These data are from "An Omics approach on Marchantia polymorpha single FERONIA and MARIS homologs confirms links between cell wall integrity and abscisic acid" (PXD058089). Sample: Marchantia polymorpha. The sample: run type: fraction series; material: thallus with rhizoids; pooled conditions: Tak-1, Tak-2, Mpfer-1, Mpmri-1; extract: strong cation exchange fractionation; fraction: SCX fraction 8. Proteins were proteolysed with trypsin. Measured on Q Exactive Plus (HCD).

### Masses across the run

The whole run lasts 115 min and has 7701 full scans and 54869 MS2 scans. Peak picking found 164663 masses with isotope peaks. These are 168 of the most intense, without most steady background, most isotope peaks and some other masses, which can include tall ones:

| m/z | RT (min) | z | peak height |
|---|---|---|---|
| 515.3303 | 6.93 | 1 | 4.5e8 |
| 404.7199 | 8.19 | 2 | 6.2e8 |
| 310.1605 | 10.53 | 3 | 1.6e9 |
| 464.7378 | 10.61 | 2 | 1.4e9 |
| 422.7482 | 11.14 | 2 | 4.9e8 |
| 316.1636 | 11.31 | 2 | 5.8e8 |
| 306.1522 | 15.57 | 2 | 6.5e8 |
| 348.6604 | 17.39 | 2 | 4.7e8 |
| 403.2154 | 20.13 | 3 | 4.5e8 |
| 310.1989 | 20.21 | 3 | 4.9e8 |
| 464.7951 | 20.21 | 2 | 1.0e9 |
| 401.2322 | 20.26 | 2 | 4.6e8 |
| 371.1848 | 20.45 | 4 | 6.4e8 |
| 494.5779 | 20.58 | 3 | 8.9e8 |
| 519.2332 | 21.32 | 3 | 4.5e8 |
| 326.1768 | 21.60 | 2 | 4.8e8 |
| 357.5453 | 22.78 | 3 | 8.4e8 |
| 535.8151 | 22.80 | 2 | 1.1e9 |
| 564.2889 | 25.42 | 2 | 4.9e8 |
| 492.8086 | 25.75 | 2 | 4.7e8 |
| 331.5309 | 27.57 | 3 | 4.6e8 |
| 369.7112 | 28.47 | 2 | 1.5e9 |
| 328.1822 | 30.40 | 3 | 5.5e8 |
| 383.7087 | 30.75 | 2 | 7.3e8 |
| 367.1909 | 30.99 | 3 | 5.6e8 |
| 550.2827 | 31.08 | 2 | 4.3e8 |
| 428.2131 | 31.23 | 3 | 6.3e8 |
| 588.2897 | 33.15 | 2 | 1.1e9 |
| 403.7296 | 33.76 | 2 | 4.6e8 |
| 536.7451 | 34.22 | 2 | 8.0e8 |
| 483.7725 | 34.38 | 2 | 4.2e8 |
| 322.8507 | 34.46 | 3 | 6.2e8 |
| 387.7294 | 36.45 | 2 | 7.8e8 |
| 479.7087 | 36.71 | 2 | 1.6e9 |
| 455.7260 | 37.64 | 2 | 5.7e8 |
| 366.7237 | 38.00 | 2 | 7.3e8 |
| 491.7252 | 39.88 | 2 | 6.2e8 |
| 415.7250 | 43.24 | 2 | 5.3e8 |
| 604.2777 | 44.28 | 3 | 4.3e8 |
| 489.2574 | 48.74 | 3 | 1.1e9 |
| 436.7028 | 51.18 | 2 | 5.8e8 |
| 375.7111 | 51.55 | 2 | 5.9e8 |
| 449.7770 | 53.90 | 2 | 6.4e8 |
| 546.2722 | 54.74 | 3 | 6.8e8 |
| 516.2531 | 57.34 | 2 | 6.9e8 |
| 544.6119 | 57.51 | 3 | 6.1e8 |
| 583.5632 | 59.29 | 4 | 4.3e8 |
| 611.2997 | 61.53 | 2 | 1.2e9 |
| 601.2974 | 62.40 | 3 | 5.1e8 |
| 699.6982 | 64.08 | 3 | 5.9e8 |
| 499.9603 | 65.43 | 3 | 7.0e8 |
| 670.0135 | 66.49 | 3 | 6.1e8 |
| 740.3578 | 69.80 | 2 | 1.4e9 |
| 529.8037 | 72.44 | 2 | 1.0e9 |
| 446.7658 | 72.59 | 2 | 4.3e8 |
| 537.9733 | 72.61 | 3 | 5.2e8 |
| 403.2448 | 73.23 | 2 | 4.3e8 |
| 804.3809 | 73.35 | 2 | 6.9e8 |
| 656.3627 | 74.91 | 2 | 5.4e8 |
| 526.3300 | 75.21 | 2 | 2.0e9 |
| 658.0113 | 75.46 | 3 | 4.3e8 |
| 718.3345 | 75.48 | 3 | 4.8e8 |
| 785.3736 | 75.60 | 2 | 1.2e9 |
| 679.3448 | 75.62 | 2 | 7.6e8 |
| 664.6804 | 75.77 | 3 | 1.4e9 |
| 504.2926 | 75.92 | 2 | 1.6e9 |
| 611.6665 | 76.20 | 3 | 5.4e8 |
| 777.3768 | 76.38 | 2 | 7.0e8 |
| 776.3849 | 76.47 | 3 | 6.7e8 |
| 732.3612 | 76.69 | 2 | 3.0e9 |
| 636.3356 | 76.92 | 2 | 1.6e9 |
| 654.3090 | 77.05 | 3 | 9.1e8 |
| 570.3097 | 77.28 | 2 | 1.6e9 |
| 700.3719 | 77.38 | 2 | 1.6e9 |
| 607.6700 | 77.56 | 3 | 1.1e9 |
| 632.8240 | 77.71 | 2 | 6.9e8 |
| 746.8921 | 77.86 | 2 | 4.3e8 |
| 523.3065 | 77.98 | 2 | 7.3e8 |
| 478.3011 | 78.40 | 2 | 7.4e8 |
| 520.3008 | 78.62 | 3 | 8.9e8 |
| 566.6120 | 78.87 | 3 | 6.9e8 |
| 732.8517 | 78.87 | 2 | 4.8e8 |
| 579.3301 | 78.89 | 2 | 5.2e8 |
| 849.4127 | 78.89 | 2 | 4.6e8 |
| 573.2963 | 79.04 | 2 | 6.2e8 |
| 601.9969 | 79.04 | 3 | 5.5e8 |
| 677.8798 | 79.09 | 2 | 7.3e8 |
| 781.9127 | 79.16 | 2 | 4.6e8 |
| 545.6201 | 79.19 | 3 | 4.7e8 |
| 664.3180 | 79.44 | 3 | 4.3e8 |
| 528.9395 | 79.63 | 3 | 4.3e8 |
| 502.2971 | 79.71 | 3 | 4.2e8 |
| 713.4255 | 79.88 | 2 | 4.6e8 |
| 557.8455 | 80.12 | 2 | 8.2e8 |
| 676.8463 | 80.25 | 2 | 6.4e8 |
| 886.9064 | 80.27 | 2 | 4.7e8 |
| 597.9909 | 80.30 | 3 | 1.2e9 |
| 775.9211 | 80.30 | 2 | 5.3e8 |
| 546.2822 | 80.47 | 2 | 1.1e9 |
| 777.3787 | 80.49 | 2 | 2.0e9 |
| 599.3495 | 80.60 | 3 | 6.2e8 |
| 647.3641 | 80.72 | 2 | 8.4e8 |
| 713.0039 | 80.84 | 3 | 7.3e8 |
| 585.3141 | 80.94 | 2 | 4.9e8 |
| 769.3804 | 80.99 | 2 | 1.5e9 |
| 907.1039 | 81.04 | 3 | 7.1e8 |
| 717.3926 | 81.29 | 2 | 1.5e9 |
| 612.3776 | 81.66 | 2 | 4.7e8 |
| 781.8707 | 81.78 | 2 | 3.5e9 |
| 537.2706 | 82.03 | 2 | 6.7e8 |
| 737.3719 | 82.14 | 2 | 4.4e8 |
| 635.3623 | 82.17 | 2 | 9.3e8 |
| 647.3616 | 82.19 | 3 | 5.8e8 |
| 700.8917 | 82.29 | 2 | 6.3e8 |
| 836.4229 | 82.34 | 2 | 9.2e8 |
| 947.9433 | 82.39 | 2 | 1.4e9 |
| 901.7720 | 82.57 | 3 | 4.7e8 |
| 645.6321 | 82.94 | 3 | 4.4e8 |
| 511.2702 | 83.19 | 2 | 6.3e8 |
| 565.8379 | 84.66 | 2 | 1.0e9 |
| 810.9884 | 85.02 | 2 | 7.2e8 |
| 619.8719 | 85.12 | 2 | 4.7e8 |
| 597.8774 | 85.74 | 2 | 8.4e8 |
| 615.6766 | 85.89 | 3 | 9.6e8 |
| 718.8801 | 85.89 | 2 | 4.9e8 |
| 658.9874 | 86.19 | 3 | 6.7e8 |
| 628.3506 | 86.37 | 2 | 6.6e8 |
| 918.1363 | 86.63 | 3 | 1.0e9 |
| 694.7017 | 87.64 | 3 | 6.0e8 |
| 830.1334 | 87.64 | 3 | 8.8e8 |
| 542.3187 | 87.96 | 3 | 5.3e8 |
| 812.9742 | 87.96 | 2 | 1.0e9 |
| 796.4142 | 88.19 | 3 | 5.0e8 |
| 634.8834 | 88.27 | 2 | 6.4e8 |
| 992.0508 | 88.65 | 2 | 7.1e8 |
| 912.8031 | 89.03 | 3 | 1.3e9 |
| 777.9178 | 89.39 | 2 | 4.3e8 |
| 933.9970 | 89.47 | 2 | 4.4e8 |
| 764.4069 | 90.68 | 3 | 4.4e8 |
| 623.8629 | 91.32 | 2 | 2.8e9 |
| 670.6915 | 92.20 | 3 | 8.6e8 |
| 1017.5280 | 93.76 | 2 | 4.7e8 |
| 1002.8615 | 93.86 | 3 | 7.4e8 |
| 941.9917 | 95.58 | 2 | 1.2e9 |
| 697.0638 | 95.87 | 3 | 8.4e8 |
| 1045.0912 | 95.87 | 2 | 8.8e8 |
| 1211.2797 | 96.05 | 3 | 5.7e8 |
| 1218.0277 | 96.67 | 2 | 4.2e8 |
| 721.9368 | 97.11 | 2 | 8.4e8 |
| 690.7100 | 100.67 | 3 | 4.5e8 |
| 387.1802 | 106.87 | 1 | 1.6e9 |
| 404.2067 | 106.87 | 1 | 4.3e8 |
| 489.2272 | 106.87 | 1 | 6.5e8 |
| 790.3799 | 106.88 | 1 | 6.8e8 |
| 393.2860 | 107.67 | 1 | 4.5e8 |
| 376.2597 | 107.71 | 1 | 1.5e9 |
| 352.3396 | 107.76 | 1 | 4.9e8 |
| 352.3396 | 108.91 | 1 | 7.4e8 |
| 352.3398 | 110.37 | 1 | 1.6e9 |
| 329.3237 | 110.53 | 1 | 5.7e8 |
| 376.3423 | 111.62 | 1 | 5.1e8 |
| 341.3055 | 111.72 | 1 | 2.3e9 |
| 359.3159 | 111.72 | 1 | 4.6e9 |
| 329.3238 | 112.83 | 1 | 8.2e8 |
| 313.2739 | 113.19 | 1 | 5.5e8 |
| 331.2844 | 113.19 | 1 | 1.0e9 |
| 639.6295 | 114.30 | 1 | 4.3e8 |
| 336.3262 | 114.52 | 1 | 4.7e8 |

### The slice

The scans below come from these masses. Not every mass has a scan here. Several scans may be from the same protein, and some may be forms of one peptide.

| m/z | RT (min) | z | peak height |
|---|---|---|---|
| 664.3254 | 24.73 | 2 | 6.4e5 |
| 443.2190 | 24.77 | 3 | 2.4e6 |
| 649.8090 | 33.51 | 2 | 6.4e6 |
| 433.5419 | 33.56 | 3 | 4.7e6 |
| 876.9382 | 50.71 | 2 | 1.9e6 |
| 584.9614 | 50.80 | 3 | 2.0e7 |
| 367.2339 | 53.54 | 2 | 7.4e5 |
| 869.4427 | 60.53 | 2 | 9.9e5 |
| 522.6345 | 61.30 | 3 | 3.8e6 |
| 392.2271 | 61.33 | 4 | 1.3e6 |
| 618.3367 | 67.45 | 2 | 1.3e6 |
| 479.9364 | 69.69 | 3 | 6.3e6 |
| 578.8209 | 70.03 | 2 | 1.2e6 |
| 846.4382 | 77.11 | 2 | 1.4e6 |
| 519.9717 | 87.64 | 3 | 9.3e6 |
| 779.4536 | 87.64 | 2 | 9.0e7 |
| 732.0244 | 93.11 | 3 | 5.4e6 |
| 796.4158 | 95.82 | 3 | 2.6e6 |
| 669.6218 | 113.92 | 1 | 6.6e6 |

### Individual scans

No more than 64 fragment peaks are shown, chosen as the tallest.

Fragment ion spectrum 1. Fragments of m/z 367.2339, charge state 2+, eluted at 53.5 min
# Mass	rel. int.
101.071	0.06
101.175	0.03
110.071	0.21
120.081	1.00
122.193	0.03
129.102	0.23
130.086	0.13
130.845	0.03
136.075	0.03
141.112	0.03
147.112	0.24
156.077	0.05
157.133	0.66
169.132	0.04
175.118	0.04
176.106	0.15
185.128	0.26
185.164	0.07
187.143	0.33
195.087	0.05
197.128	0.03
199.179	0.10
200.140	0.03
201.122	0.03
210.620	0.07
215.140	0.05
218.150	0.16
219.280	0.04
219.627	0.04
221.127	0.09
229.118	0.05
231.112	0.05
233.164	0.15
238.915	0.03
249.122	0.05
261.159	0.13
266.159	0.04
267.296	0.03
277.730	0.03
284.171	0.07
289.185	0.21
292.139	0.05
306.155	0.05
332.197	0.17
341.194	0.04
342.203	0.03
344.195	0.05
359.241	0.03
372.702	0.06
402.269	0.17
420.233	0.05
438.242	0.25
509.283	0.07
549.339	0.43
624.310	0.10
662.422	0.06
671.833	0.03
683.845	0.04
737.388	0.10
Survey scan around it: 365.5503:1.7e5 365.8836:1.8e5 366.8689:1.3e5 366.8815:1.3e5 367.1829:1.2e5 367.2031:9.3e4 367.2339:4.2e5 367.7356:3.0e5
Fragment assignments: 147.112 -> y1; 218.150 -> y2; 289.185 -> y3; 402.269 -> y4; 549.339 -> y5; 662.422 -> y6; 185.128 -> b2; 332.197 -> b3; 129.102 -> y1-H2O; 130.086 -> y1-NH3; 200.140 -> y2-H2O; 201.122 -> y2-NH3; 157.133 -> a2; 233.164 -> int(LF-CO); 261.159 -> int(LF); 120.081 -> F immonium
Sequence: ALFLAAK 50% or AIFLAAK 50%
Leucine and isoleucine cannot be told apart here.
Likely co-fragmented peptide: FTILDAPGHK [z=3] - 249.122 -> b2; 284.171 -> y2; 341.194 -> y3; 438.242 -> y4; 509.283 -> y5; 624.310 -> y6; 737.388 -> y7

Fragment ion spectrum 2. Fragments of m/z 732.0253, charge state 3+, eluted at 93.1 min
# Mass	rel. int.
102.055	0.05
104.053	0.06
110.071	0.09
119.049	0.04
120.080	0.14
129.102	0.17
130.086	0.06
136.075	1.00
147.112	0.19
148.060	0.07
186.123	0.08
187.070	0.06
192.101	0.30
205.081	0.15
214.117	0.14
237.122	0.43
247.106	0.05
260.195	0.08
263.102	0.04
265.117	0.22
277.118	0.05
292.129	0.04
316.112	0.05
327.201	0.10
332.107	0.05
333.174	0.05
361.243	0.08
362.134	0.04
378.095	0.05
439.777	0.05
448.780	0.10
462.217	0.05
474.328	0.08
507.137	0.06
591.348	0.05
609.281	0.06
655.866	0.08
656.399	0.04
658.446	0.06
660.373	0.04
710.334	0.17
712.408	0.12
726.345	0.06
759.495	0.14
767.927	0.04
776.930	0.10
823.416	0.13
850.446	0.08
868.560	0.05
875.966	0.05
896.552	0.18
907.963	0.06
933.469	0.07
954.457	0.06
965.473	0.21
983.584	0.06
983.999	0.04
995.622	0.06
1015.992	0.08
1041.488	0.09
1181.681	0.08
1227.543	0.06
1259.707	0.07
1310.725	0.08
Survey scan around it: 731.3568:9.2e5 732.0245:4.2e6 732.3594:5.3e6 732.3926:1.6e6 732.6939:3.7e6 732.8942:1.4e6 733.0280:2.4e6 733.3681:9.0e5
Fragment assignments: 147.112 -> y1; 260.195 -> y2; 361.243 -> y3; 474.328 -> y4; 658.446 -> y6; 759.495 -> y7; 896.552 -> y8; 448.780 -> y8(2+); 995.622 -> y9; 1181.681 -> y11; 591.348 -> y11(2+); 1310.725 -> y12; 655.866 -> y12(2+); 712.408 -> y13(2+); 776.930 -> y14(2+); 850.446 -> y15(2+); 907.963 -> y16(2+); 965.473 -> y17(2+); 1015.992 -> y18(2+); 265.117 -> b2; 129.102 -> y1-H2O; 130.086 -> y1-NH3; 439.777 -> y8-H2O(2+); 767.927 -> y14-H2O(2+); 875.966 -> y16-CH4SO(2+); 933.469 -> y17-CH4SO(2+); 983.999 -> y18-CH4SO(2+); 247.106 -> b2-H2O; 362.134 -> b3-H2O; 237.122 -> a2; 726.345 -> precursor-NH3(3+); 187.070 -> int(DA); 316.112 -> int(EDA); 332.107 -> int(TDD); 378.095 -> int(DDM(ox)); 507.137 -> int(DDM(ox)E); 102.055 -> E immonium; 104.053 -> M immonium; 110.071 -> H immonium; 136.075 -> Y immonium
Sequence: YTDDM(ox)ELEDAVHTAILTLK 99%

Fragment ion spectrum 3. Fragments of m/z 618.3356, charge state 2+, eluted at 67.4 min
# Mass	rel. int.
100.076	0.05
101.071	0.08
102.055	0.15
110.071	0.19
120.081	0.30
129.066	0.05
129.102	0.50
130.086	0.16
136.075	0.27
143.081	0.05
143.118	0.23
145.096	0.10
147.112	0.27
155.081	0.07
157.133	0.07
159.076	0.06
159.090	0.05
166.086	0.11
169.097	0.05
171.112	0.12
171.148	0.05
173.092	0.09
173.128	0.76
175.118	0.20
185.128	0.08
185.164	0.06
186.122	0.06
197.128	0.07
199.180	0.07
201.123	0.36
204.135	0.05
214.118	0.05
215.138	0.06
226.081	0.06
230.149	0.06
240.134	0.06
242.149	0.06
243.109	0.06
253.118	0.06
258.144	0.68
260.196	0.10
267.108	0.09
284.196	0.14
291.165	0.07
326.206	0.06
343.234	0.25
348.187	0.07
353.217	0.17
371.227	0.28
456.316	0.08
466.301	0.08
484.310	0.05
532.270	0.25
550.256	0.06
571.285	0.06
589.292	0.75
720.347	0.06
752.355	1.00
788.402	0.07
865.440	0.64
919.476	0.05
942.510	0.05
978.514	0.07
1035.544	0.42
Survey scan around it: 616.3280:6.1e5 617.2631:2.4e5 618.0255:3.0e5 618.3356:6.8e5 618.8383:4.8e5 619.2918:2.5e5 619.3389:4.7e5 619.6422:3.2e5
Fragment assignments: 147.112 -> y1; 204.135 -> y2; 291.165 -> y3; 348.187 -> y4; 532.270 -> y6; 589.292 -> y7; 752.355 -> y8; 865.440 -> y9; 978.514 -> y10; 1035.544 -> y11; 201.123 -> b2; 258.144 -> b3; 371.227 -> b4; 484.310 -> b5; 129.102 -> y1-H2O; 130.086 -> y1-NH3; 186.122 -> y2-H2O; 571.285 -> y7-H2O; 240.134 -> b3-H2O; 353.217 -> b4-H2O; 466.301 -> b5-H2O; 173.128 -> a2; 230.149 -> a3; 343.234 -> a4; 456.316 -> a5; 143.118 -> int(LG-CO); 155.081 -> int(GP); 171.112 -> int(LG); 284.196 -> int(LGL); 136.075 -> Y immonium
Sequence: SLGLLYGPSGSGK 99%

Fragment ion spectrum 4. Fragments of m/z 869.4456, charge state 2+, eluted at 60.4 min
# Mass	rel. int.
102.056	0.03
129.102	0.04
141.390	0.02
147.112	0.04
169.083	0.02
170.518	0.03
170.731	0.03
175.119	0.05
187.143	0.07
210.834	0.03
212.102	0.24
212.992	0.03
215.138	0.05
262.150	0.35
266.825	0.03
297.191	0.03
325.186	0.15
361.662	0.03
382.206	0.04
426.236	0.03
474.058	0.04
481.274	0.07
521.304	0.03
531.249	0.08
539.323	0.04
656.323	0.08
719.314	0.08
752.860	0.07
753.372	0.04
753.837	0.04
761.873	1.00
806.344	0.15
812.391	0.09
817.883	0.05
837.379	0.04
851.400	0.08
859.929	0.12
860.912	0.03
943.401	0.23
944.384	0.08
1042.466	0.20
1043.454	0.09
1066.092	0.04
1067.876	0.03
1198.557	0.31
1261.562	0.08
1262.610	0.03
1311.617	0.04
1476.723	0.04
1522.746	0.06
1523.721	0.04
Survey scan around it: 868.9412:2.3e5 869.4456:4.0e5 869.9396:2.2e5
Fragment assignments: 175.119 -> y1; 262.150 -> y2; 531.249 -> y5; 719.314 -> y7; 806.344 -> y8; 943.401 -> y9; 1042.466 -> y10; 1198.557 -> y12; 656.323 -> y13(2+); 1522.746 -> y15; 761.873 -> y15(2+); 812.391 -> y16(2+); 215.138 -> b2; 426.236 -> b4; 539.323 -> b5; 752.860 -> y15-H2O(2+); 753.372 -> y15-NH3(2+); 521.304 -> b5-H2O; 187.143 -> a2; 859.929 -> precursor-H2O(2+); 212.102 -> int(PN); 325.186 -> int(PNI); 382.206 -> int(PNIG); 481.274 -> int(PNIGV)
Sequence: LTPNIGVVHSGMGPDSR isolated at M+1 99%

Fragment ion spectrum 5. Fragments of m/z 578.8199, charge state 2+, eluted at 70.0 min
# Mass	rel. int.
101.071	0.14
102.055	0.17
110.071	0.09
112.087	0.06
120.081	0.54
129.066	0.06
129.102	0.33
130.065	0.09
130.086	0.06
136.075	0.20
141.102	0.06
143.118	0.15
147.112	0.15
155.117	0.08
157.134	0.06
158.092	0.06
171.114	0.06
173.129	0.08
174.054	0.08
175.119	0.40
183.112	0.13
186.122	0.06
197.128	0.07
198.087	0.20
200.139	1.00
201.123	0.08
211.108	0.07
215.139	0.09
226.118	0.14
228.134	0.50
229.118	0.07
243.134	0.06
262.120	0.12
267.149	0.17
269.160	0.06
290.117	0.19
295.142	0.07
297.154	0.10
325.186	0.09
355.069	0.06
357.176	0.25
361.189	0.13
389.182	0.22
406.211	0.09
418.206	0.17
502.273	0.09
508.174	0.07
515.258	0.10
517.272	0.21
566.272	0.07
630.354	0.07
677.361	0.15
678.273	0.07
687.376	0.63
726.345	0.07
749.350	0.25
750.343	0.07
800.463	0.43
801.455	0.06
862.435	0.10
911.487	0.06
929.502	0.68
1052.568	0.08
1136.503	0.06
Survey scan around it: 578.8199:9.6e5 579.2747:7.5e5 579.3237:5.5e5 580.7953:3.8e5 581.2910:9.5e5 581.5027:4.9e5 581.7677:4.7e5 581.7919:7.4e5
Fragment assignments: 175.119 -> y1; 418.206 -> y4; 517.272 -> y5; 630.354 -> y6; 687.376 -> y7; 800.463 -> y8; 929.502 -> y9; 228.134 -> b2; 357.176 -> b3; 158.092 -> y1-NH3; 911.487 -> y9-H2O; 211.108 -> b2-NH3; 200.139 -> a2; 101.071 -> int(GA-CO); 129.066 -> int(GA); 143.118 -> int(IG-CO); 171.114 -> int(IG); 215.139 -> int(IE-CO); 243.134 -> int(IE); 102.055 -> E immonium; 112.087 -> R-NH3 immonium
Sequence: NIEIGIVGADR 99%

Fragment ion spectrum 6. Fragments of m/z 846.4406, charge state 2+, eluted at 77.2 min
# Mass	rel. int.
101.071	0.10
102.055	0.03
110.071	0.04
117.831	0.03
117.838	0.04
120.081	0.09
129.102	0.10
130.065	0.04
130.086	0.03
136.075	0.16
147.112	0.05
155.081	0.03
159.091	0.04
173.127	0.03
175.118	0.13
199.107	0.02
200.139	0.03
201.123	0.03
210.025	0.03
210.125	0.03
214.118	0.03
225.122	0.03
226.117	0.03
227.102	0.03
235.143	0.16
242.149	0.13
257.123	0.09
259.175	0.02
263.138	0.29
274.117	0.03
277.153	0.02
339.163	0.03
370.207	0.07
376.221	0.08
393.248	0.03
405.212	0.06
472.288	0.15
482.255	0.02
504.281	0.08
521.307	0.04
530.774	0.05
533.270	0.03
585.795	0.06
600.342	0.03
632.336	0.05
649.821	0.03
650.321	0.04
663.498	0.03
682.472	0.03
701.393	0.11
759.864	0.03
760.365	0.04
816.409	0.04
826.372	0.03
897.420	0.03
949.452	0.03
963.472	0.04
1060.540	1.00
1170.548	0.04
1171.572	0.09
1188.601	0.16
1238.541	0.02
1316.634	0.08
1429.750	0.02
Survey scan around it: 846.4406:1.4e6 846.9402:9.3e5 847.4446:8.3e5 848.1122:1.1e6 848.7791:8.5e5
Fragment assignments: 175.118 -> y1; 472.288 -> y4; 600.342 -> y5; 701.393 -> y6; 816.409 -> y7; 963.472 -> y8; 482.255 -> y8(2+); 1060.540 -> y9; 530.774 -> y9(2+); 1188.601 -> y10; 1316.634 -> y11; 1429.750 -> y12; 263.138 -> b2; 376.221 -> b3; 504.281 -> b4; 632.336 -> b5; 1171.572 -> y10-NH3; 585.795 -> y10-H2O(2+); 649.821 -> y11-H2O(2+); 650.321 -> y11-NH3(2+); 235.143 -> a2; 173.127 -> int(SL-CO); 201.123 -> int(SL); 226.117 -> int(QP); 242.149 -> int(LQ); 257.123 -> int(QQ); 277.153 -> int(YL); 370.207 -> int(LQQ); 405.212 -> int(YLQ); 533.270 -> int(YLQQ); 101.071 -> Q immonium; 120.081 -> F immonium; 136.075 -> Y immonium
Sequence: VYLQQPFDTQPSLR 99%

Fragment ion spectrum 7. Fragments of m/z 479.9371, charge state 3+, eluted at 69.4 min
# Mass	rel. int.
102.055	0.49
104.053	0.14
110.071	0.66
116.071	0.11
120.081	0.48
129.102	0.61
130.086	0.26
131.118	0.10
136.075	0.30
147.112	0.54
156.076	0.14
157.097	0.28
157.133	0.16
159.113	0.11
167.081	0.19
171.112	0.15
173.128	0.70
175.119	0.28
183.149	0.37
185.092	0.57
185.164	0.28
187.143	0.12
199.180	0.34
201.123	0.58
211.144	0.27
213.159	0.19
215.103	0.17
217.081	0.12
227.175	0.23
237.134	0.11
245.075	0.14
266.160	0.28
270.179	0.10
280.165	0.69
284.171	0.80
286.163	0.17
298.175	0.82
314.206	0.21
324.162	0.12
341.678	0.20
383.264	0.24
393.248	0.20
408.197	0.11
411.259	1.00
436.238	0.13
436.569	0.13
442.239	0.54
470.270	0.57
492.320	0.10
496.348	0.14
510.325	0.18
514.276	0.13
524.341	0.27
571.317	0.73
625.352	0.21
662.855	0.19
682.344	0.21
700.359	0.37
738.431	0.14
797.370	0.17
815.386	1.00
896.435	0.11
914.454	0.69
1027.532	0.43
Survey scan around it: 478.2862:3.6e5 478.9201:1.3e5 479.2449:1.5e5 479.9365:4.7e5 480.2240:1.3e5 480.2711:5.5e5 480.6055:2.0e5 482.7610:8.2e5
Fragment assignments: 147.112 -> y1; 284.171 -> y2; 470.270 -> y4; 571.317 -> y5; 286.163 -> y5(2+); 700.359 -> y6; 815.386 -> y7; 408.197 -> y7(2+); 914.454 -> y8; 1027.532 -> y9; 514.276 -> y9(2+); 662.855 -> y12(2+); 442.239 -> y12(3+); 211.144 -> b2; 298.175 -> b3; 411.259 -> b4; 524.341 -> b5; 738.431 -> b7; 129.102 -> y1-H2O; 130.086 -> y1-NH3; 266.160 -> y2-H2O; 682.344 -> y6-H2O; 341.678 -> y6-H2O(2+); 797.370 -> y7-H2O; 896.435 -> y8-H2O; 280.165 -> b3-H2O; 393.248 -> b4-H2O; 183.149 -> a2; 270.179 -> a3; 383.264 -> a4; 496.348 -> a5; 157.097 -> int(PS-CO); 167.081 -> int(PS-H2O); 173.128 -> int(SI-CO); 185.092 -> int(PS); 185.164 -> int(LV-CO); 199.180 -> int(IL-CO); 201.123 -> int(SI); 213.159 -> int(LV); 215.103 -> int(VD); 217.081 -> int(DE-CO); 227.175 -> int(IL); 237.134 -> int(VH); 245.075 -> int(DE); 314.206 -> int(SIL); 510.325 -> int(PSILV); 625.352 -> int(PSILVD); 102.055 -> E immonium; 110.071 -> H immonium
Sequence: LPSILVDETSVHK 99%

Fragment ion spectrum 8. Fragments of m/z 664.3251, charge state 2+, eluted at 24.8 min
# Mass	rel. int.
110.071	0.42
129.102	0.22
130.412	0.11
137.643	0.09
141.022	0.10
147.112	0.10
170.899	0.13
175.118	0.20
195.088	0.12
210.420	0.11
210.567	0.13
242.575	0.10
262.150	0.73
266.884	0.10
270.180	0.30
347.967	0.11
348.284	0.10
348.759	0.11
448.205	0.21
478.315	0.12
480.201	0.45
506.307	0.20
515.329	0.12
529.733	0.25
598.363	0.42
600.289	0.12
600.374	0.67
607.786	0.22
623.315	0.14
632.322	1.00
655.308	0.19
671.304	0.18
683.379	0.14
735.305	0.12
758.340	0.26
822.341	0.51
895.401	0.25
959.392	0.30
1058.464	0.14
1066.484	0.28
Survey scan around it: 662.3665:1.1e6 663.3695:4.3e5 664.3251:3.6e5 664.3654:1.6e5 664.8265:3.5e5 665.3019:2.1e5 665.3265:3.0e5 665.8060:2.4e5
Fragment assignments: 175.118 -> y1; 262.150 -> y2; 735.305 -> y7; 822.341 -> y8; 959.392 -> y9; 480.201 -> y9(2+); 1058.464 -> y10; 529.733 -> y10(2+); 607.786 -> y12(2+); 270.180 -> b3; 506.307 -> b5; 1066.484 -> b11; 671.304 -> y7-CH4SO; 758.340 -> y8-CH4SO; 895.401 -> y9-CH4SO; 448.205 -> y9-CH4SO(2+); 478.315 -> a5; 632.322 -> precursor-CH4SO(2+); 655.308 -> precursor-H2O(2+); 110.071 -> H immonium
Sequence: IGVVHSGM(ox)GPDSR 95%

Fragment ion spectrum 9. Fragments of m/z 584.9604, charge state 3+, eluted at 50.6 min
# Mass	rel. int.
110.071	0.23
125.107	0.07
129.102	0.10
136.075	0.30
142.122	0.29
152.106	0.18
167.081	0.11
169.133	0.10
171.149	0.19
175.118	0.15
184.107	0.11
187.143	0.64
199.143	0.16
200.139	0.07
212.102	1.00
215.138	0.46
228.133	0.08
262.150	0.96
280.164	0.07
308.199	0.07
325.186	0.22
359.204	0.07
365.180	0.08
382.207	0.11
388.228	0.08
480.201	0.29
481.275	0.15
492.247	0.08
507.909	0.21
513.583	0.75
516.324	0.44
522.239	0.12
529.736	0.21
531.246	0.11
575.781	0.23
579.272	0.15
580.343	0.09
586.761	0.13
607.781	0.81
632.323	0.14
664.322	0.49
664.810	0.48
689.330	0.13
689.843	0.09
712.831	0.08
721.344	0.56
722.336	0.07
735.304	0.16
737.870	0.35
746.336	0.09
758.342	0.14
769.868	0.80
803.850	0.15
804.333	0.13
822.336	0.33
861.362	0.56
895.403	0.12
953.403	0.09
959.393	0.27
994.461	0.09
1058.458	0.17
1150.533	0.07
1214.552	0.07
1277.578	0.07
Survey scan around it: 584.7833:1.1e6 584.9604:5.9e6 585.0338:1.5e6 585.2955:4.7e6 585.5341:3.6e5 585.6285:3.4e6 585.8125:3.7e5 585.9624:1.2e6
Relative to scan 8, this peptide measures about 425.22 Da heavier. Recurring here: that scan's y2, y7, y8, y9, y9(2+), y10, y10(2+) and y12(2+).
Fragment assignments: 175.118 -> y1; 262.150 -> y2; 531.246 -> y5; 735.304 -> y7; 822.336 -> y8; 959.393 -> y9; 480.201 -> y9(2+); 1058.458 -> y10; 529.736 -> y10(2+); 579.272 -> y11(2+); 1214.552 -> y12; 607.781 -> y12(2+); 664.322 -> y13(2+); 721.344 -> y14(2+); 769.868 -> y15(2+); 513.583 -> y15(3+); 215.138 -> b2; 758.342 -> y8-CH4SO; 804.333 -> y8-H2O; 895.403 -> y9-CH4SO; 994.461 -> y10-CH4SO; 575.781 -> y12-CH4SO(2+); 632.323 -> y13-CH4SO(2+); 712.831 -> y14-NH3(2+); 737.870 -> y15-CH4SO(2+); 187.143 -> a2; 171.149 -> int(VV-CO); 184.107 -> int(PN-CO); 199.143 -> int(VV); 200.139 -> int(NI-CO); 212.102 -> int(PN); 228.133 -> int(NI); 325.186 -> int(PNI); 382.207 -> int(PNIG); 481.275 -> int(PNIGV); 580.343 -> int(PNIGVV); 110.071 -> H immonium
Sequence: LTPNIGVVHSGM(ox)GPDSR 99%

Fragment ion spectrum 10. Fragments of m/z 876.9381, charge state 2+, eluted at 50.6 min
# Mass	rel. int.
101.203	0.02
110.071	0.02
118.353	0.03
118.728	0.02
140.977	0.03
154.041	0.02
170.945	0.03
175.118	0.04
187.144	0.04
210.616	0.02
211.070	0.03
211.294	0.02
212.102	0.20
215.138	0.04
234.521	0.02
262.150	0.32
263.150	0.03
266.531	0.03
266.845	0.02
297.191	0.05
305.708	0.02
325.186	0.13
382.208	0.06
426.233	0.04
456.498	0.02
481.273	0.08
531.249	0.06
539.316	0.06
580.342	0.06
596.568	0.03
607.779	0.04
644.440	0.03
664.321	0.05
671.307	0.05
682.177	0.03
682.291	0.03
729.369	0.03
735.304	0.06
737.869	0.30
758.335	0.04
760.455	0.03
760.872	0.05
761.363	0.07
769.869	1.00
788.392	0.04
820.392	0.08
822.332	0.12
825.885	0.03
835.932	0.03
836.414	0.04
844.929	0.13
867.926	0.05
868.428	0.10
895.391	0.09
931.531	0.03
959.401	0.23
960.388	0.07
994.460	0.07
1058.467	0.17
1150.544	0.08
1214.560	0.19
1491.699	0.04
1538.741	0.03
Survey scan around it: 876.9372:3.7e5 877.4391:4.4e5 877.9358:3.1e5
Same neutral mass as scan 9, at another charge and at about the same time. Shared peaks include that scan's y7, y8, y9, y10, y12, y12(2+), y13(2+) and y15(2+).
Fragment assignments: 175.118 -> y1; 262.150 -> y2; 531.249 -> y5; 735.304 -> y7; 822.332 -> y8; 959.401 -> y9; 1058.467 -> y10; 1214.560 -> y12; 607.779 -> y12(2+); 664.321 -> y13(2+); 1538.741 -> y15; 769.869 -> y15(2+); 820.392 -> y16(2+); 215.138 -> b2; 426.233 -> b4; 539.316 -> b5; 931.531 -> b9; 671.307 -> y7-CH4SO; 758.335 -> y8-CH4SO; 895.391 -> y9-CH4SO; 994.460 -> y10-CH4SO; 737.869 -> y15-CH4SO(2+); 760.872 -> y15-H2O(2+); 761.363 -> y15-NH3(2+); 788.392 -> y16-CH4SO(2+); 187.144 -> a2; 867.926 -> precursor-H2O(2+); 868.428 -> precursor-NH3(2+); 212.102 -> int(PN); 325.186 -> int(PNI); 382.208 -> int(PNIG); 481.273 -> int(PNIGV); 580.342 -> int(PNIGVV); 110.071 -> H immonium
Sequence: LTPNIGVVHSGM(ox)GPDSR 99%

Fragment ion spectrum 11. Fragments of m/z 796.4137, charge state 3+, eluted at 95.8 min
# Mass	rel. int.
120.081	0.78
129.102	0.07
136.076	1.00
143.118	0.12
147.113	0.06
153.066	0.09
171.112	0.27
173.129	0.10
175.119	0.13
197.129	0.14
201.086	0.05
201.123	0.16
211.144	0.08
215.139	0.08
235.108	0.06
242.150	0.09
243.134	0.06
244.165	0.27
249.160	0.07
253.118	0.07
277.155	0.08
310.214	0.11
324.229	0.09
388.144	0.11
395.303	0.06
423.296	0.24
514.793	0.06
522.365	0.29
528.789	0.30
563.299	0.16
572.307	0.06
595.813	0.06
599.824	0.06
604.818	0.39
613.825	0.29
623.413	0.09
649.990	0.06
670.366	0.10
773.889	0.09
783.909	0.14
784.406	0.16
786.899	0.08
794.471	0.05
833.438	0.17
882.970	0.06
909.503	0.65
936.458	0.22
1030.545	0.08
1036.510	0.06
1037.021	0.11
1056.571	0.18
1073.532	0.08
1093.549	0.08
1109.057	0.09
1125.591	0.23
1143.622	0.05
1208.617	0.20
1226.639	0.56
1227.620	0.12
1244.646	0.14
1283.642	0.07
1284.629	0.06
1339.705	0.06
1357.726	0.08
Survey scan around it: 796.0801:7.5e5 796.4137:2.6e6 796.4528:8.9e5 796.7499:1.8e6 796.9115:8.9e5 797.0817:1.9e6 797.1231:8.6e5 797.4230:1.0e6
Fragment assignments: 147.113 -> y1; 244.165 -> y2; 1109.057 -> y20(2+); 171.112 -> b2; 242.150 -> b3; 1283.642 -> b12; 129.102 -> y1-H2O; 143.118 -> a2; 120.081 -> F immonium
Sequence: VAAFIDGHPEFVIESAEAFIPK 45%

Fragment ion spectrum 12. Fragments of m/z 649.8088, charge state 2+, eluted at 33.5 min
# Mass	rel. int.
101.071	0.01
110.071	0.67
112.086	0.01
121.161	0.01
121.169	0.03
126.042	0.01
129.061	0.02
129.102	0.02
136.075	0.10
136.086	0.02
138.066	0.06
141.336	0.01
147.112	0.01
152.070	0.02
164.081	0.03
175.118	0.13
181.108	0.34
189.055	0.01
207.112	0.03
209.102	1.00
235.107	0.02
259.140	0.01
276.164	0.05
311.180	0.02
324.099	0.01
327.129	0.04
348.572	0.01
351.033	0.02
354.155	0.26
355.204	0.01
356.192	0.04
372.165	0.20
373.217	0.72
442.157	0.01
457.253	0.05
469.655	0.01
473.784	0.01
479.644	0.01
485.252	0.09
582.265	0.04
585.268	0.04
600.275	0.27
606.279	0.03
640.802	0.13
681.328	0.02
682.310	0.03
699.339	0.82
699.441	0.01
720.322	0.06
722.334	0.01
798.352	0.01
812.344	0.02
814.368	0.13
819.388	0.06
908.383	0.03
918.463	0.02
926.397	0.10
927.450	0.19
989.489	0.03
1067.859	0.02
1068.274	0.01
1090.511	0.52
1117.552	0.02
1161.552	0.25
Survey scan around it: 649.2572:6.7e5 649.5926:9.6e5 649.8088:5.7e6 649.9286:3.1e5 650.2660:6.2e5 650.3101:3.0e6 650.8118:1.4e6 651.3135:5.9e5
Fragment assignments: 175.118 -> y1; 276.164 -> y2; 373.217 -> y3; 699.339 -> y6; 814.368 -> y7; 927.450 -> y8; 1090.511 -> y9; 1161.552 -> y10; 209.102 -> b2; 372.165 -> b3; 485.252 -> b4; 600.275 -> b5; 926.397 -> b8; 259.140 -> y2-NH3; 355.204 -> y3-H2O; 356.192 -> y3-NH3; 681.328 -> y6-H2O; 682.310 -> y6-NH3; 354.155 -> b3-H2O; 582.265 -> b5-H2O; 908.383 -> b8-H2O; 181.108 -> a2; 457.253 -> a4; 640.802 -> precursor-H2O(2+); 207.112 -> int(AY-CO); 235.107 -> int(AY); 327.129 -> int(DPN); 442.157 -> int(DPND); 110.071 -> H immonium; 112.086 -> R-NH3 immonium; 136.075 -> Y immonium
Sequence: HAYIDPNDPTR 99%

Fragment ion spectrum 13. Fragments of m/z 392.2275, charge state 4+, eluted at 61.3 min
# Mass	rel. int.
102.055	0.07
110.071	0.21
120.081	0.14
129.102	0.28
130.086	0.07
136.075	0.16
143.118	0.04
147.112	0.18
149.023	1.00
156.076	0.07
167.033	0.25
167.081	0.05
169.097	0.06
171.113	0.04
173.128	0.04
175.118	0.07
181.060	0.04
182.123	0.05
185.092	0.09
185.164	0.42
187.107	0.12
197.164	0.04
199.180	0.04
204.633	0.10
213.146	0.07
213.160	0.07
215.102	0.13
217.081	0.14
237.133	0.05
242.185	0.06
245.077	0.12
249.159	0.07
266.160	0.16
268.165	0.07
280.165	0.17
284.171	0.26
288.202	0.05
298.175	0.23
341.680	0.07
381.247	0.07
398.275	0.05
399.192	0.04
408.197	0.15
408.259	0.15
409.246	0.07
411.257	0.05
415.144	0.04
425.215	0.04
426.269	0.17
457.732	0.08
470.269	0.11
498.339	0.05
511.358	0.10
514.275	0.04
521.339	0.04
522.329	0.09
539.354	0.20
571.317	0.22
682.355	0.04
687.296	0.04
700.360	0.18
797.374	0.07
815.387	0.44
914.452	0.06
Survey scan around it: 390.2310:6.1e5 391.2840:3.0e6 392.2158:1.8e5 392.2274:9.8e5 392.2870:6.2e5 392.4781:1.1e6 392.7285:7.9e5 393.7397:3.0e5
Relative to scan 7, the neutral mass is about 128.09 Da heavier. Shared peaks include scan 7's y2, y4, y5, y6, y7, y7(2+), y8 and y9(2+). Shifted by that mass: scan 7's b3 to 426.269 (b4 here), b4 to 539.354 (b5 here).
Fragment assignments: 147.112 -> y1; 284.171 -> y2; 470.269 -> y4; 571.317 -> y5; 700.360 -> y6; 815.387 -> y7; 408.197 -> y7(2+); 914.452 -> y8; 457.732 -> y8(2+); 514.275 -> y9(2+); 242.185 -> b2; 426.269 -> b4; 539.354 -> b5; 129.102 -> y1-H2O; 130.086 -> y1-NH3; 266.160 -> y2-H2O; 682.355 -> y6-H2O; 341.680 -> y6-H2O(2+); 797.374 -> y7-H2O; 399.192 -> y7-H2O(2+); 408.259 -> b4-H2O; 409.246 -> b4-NH3; 204.633 -> b4-H2O(2+); 521.339 -> b5-H2O; 522.329 -> b5-NH3; 398.275 -> a4; 511.358 -> a5; 280.165 -> int(LPS-H2O); 298.175 -> int(LPS); 411.257 -> int(LPSI); 425.215 -> int(TSVH); 102.055 -> E immonium; 110.071 -> H immonium
Sequence: KLPSILVDETSVHK 99%

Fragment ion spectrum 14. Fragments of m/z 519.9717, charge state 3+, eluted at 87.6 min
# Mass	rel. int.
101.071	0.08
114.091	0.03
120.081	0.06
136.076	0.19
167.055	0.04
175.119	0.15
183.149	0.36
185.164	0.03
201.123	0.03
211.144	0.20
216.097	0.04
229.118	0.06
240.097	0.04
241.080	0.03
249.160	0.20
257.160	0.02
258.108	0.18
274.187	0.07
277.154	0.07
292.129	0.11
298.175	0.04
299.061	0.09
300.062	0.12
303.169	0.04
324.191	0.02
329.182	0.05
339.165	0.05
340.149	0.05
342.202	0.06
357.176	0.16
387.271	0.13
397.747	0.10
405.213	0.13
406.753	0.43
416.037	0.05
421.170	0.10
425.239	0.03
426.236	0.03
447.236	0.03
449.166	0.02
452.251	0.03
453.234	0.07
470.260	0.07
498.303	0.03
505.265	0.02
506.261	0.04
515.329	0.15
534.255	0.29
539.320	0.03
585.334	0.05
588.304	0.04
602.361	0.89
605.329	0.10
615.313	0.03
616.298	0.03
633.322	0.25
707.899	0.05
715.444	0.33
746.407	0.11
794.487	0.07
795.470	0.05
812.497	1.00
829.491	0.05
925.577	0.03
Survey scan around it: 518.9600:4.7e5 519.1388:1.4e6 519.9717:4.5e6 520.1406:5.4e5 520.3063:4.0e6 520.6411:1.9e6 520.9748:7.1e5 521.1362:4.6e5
Fragment assignments: 175.119 -> y1; 274.187 -> y2; 387.271 -> y3; 515.329 -> y4; 602.361 -> y5; 715.444 -> y6; 812.497 -> y7; 406.753 -> y7(2+); 925.577 -> y8; 277.154 -> b2; 405.213 -> b3; 534.255 -> b4; 633.322 -> b5; 746.407 -> b6; 257.160 -> y2-NH3; 498.303 -> y4-NH3; 585.334 -> y5-NH3; 794.487 -> y7-H2O; 795.470 -> y7-NH3; 397.747 -> y7-H2O(2+); 615.313 -> b5-H2O; 616.298 -> b5-NH3; 249.160 -> a2; 506.261 -> a4; 605.329 -> a5; 183.149 -> int(IP-CO); 201.123 -> int(LS); 211.144 -> int(IP); 216.097 -> int(SQ); 229.118 -> int(EV); 240.097 -> int(QE-H2O); 258.108 -> int(QE); 292.129 -> int(YQ); 298.175 -> int(PLS); 324.191 -> int(EVI-H2O); 329.182 -> int(LSQ); 339.165 -> int(QEV-H2O); 342.202 -> int(EVI); 357.176 -> int(QEV); 421.170 -> int(YQE); 426.236 -> int(PLSQ); 470.260 -> int(QEVI); 539.320 -> int(PLSQL); 101.071 -> Q immonium; 136.076 -> Y immonium
Sequence: LYQEVIPLSQLVR 99%

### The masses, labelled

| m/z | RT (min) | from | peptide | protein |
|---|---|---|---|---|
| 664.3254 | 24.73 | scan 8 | IGVVHSGM(ox)GPDSR | Proteasome subunit alpha type (A0A176VMP1) |
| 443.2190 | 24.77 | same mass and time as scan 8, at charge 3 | IGVVHSGM(ox)GPDSR | Proteasome subunit alpha type (A0A176VMP1) |
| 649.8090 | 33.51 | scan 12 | HAYIDPNDPTR | GRAM domain-containing protein (A0A176WL21) |
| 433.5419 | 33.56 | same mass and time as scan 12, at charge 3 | HAYIDPNDPTR | GRAM domain-containing protein (A0A176WL21) |
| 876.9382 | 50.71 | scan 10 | LTPNIGVVHSGM(ox)GPDSR | Proteasome subunit alpha type (A0A176VMP1) |
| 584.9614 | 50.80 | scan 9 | LTPNIGVVHSGM(ox)GPDSR | Proteasome subunit alpha type (A0A176VMP1) |
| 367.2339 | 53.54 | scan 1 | ALFLAAK (I or L uncertain) | 16S rRNA (cytosine(967)-C(5))-methyltransferase (A0AAF6B5I7) |
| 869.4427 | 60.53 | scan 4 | LTPNIGVVHSGMGPDSR isolated at M+1 | Proteasome subunit alpha type (A0A176VMP1) |
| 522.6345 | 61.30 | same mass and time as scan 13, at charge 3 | KLPSILVDETSVHK | Proteasome subunit alpha type (A0A176VMP1) |
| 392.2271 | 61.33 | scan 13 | KLPSILVDETSVHK | Proteasome subunit alpha type (A0A176VMP1) |
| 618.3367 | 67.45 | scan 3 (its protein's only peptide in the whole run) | SLGLLYGPSGSGK | ABC transporter domain-containing protein (A0A176WDU5) (rests on one peptide) |
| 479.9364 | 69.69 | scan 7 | LPSILVDETSVHK | Proteasome subunit alpha type (A0A176VMP1) |
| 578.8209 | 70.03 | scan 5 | NIEIGIVGADR | Proteasome subunit alpha type (A0A176VMP1) |
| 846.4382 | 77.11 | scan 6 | VYLQQPFDTQPSLR | GRAM domain-containing protein (A0A176WL21) |
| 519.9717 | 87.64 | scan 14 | LYQEVIPLSQLVR | Proteasome subunit alpha type (A0A176VMP1) |
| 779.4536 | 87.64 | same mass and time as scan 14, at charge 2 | LYQEVIPLSQLVR | Proteasome subunit alpha type (A0A176VMP1) |
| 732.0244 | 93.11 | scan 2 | YTDDM(ox)ELEDAVHTAILTLK | Proteasome subunit alpha type (A0A176VMP1) |
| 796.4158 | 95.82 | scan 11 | VAAFIDGHPEFVIESAEAFIPK (only a guess) | 16S rRNA (cytosine(967)-C(5))-methyltransferase (A0AAF6B5I7), if the peptide is right |
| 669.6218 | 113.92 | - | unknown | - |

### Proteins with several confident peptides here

- Scans 2, 4, 5, 7, 8, 9, 10, 13 and 14: 7 peptides of Proteasome subunit alpha type (AXG93_3271s1310, A0A176VMP1). These scans cover residues 51-64, 68-84, 100-112, 178-196 and 207-217 of its 235 residues.
- Scans 6 and 12: 2 peptides of GRAM domain-containing protein (AXG93_4123s1060, A0A176WL21). These scans cover residues 261-285 of its 299 residues.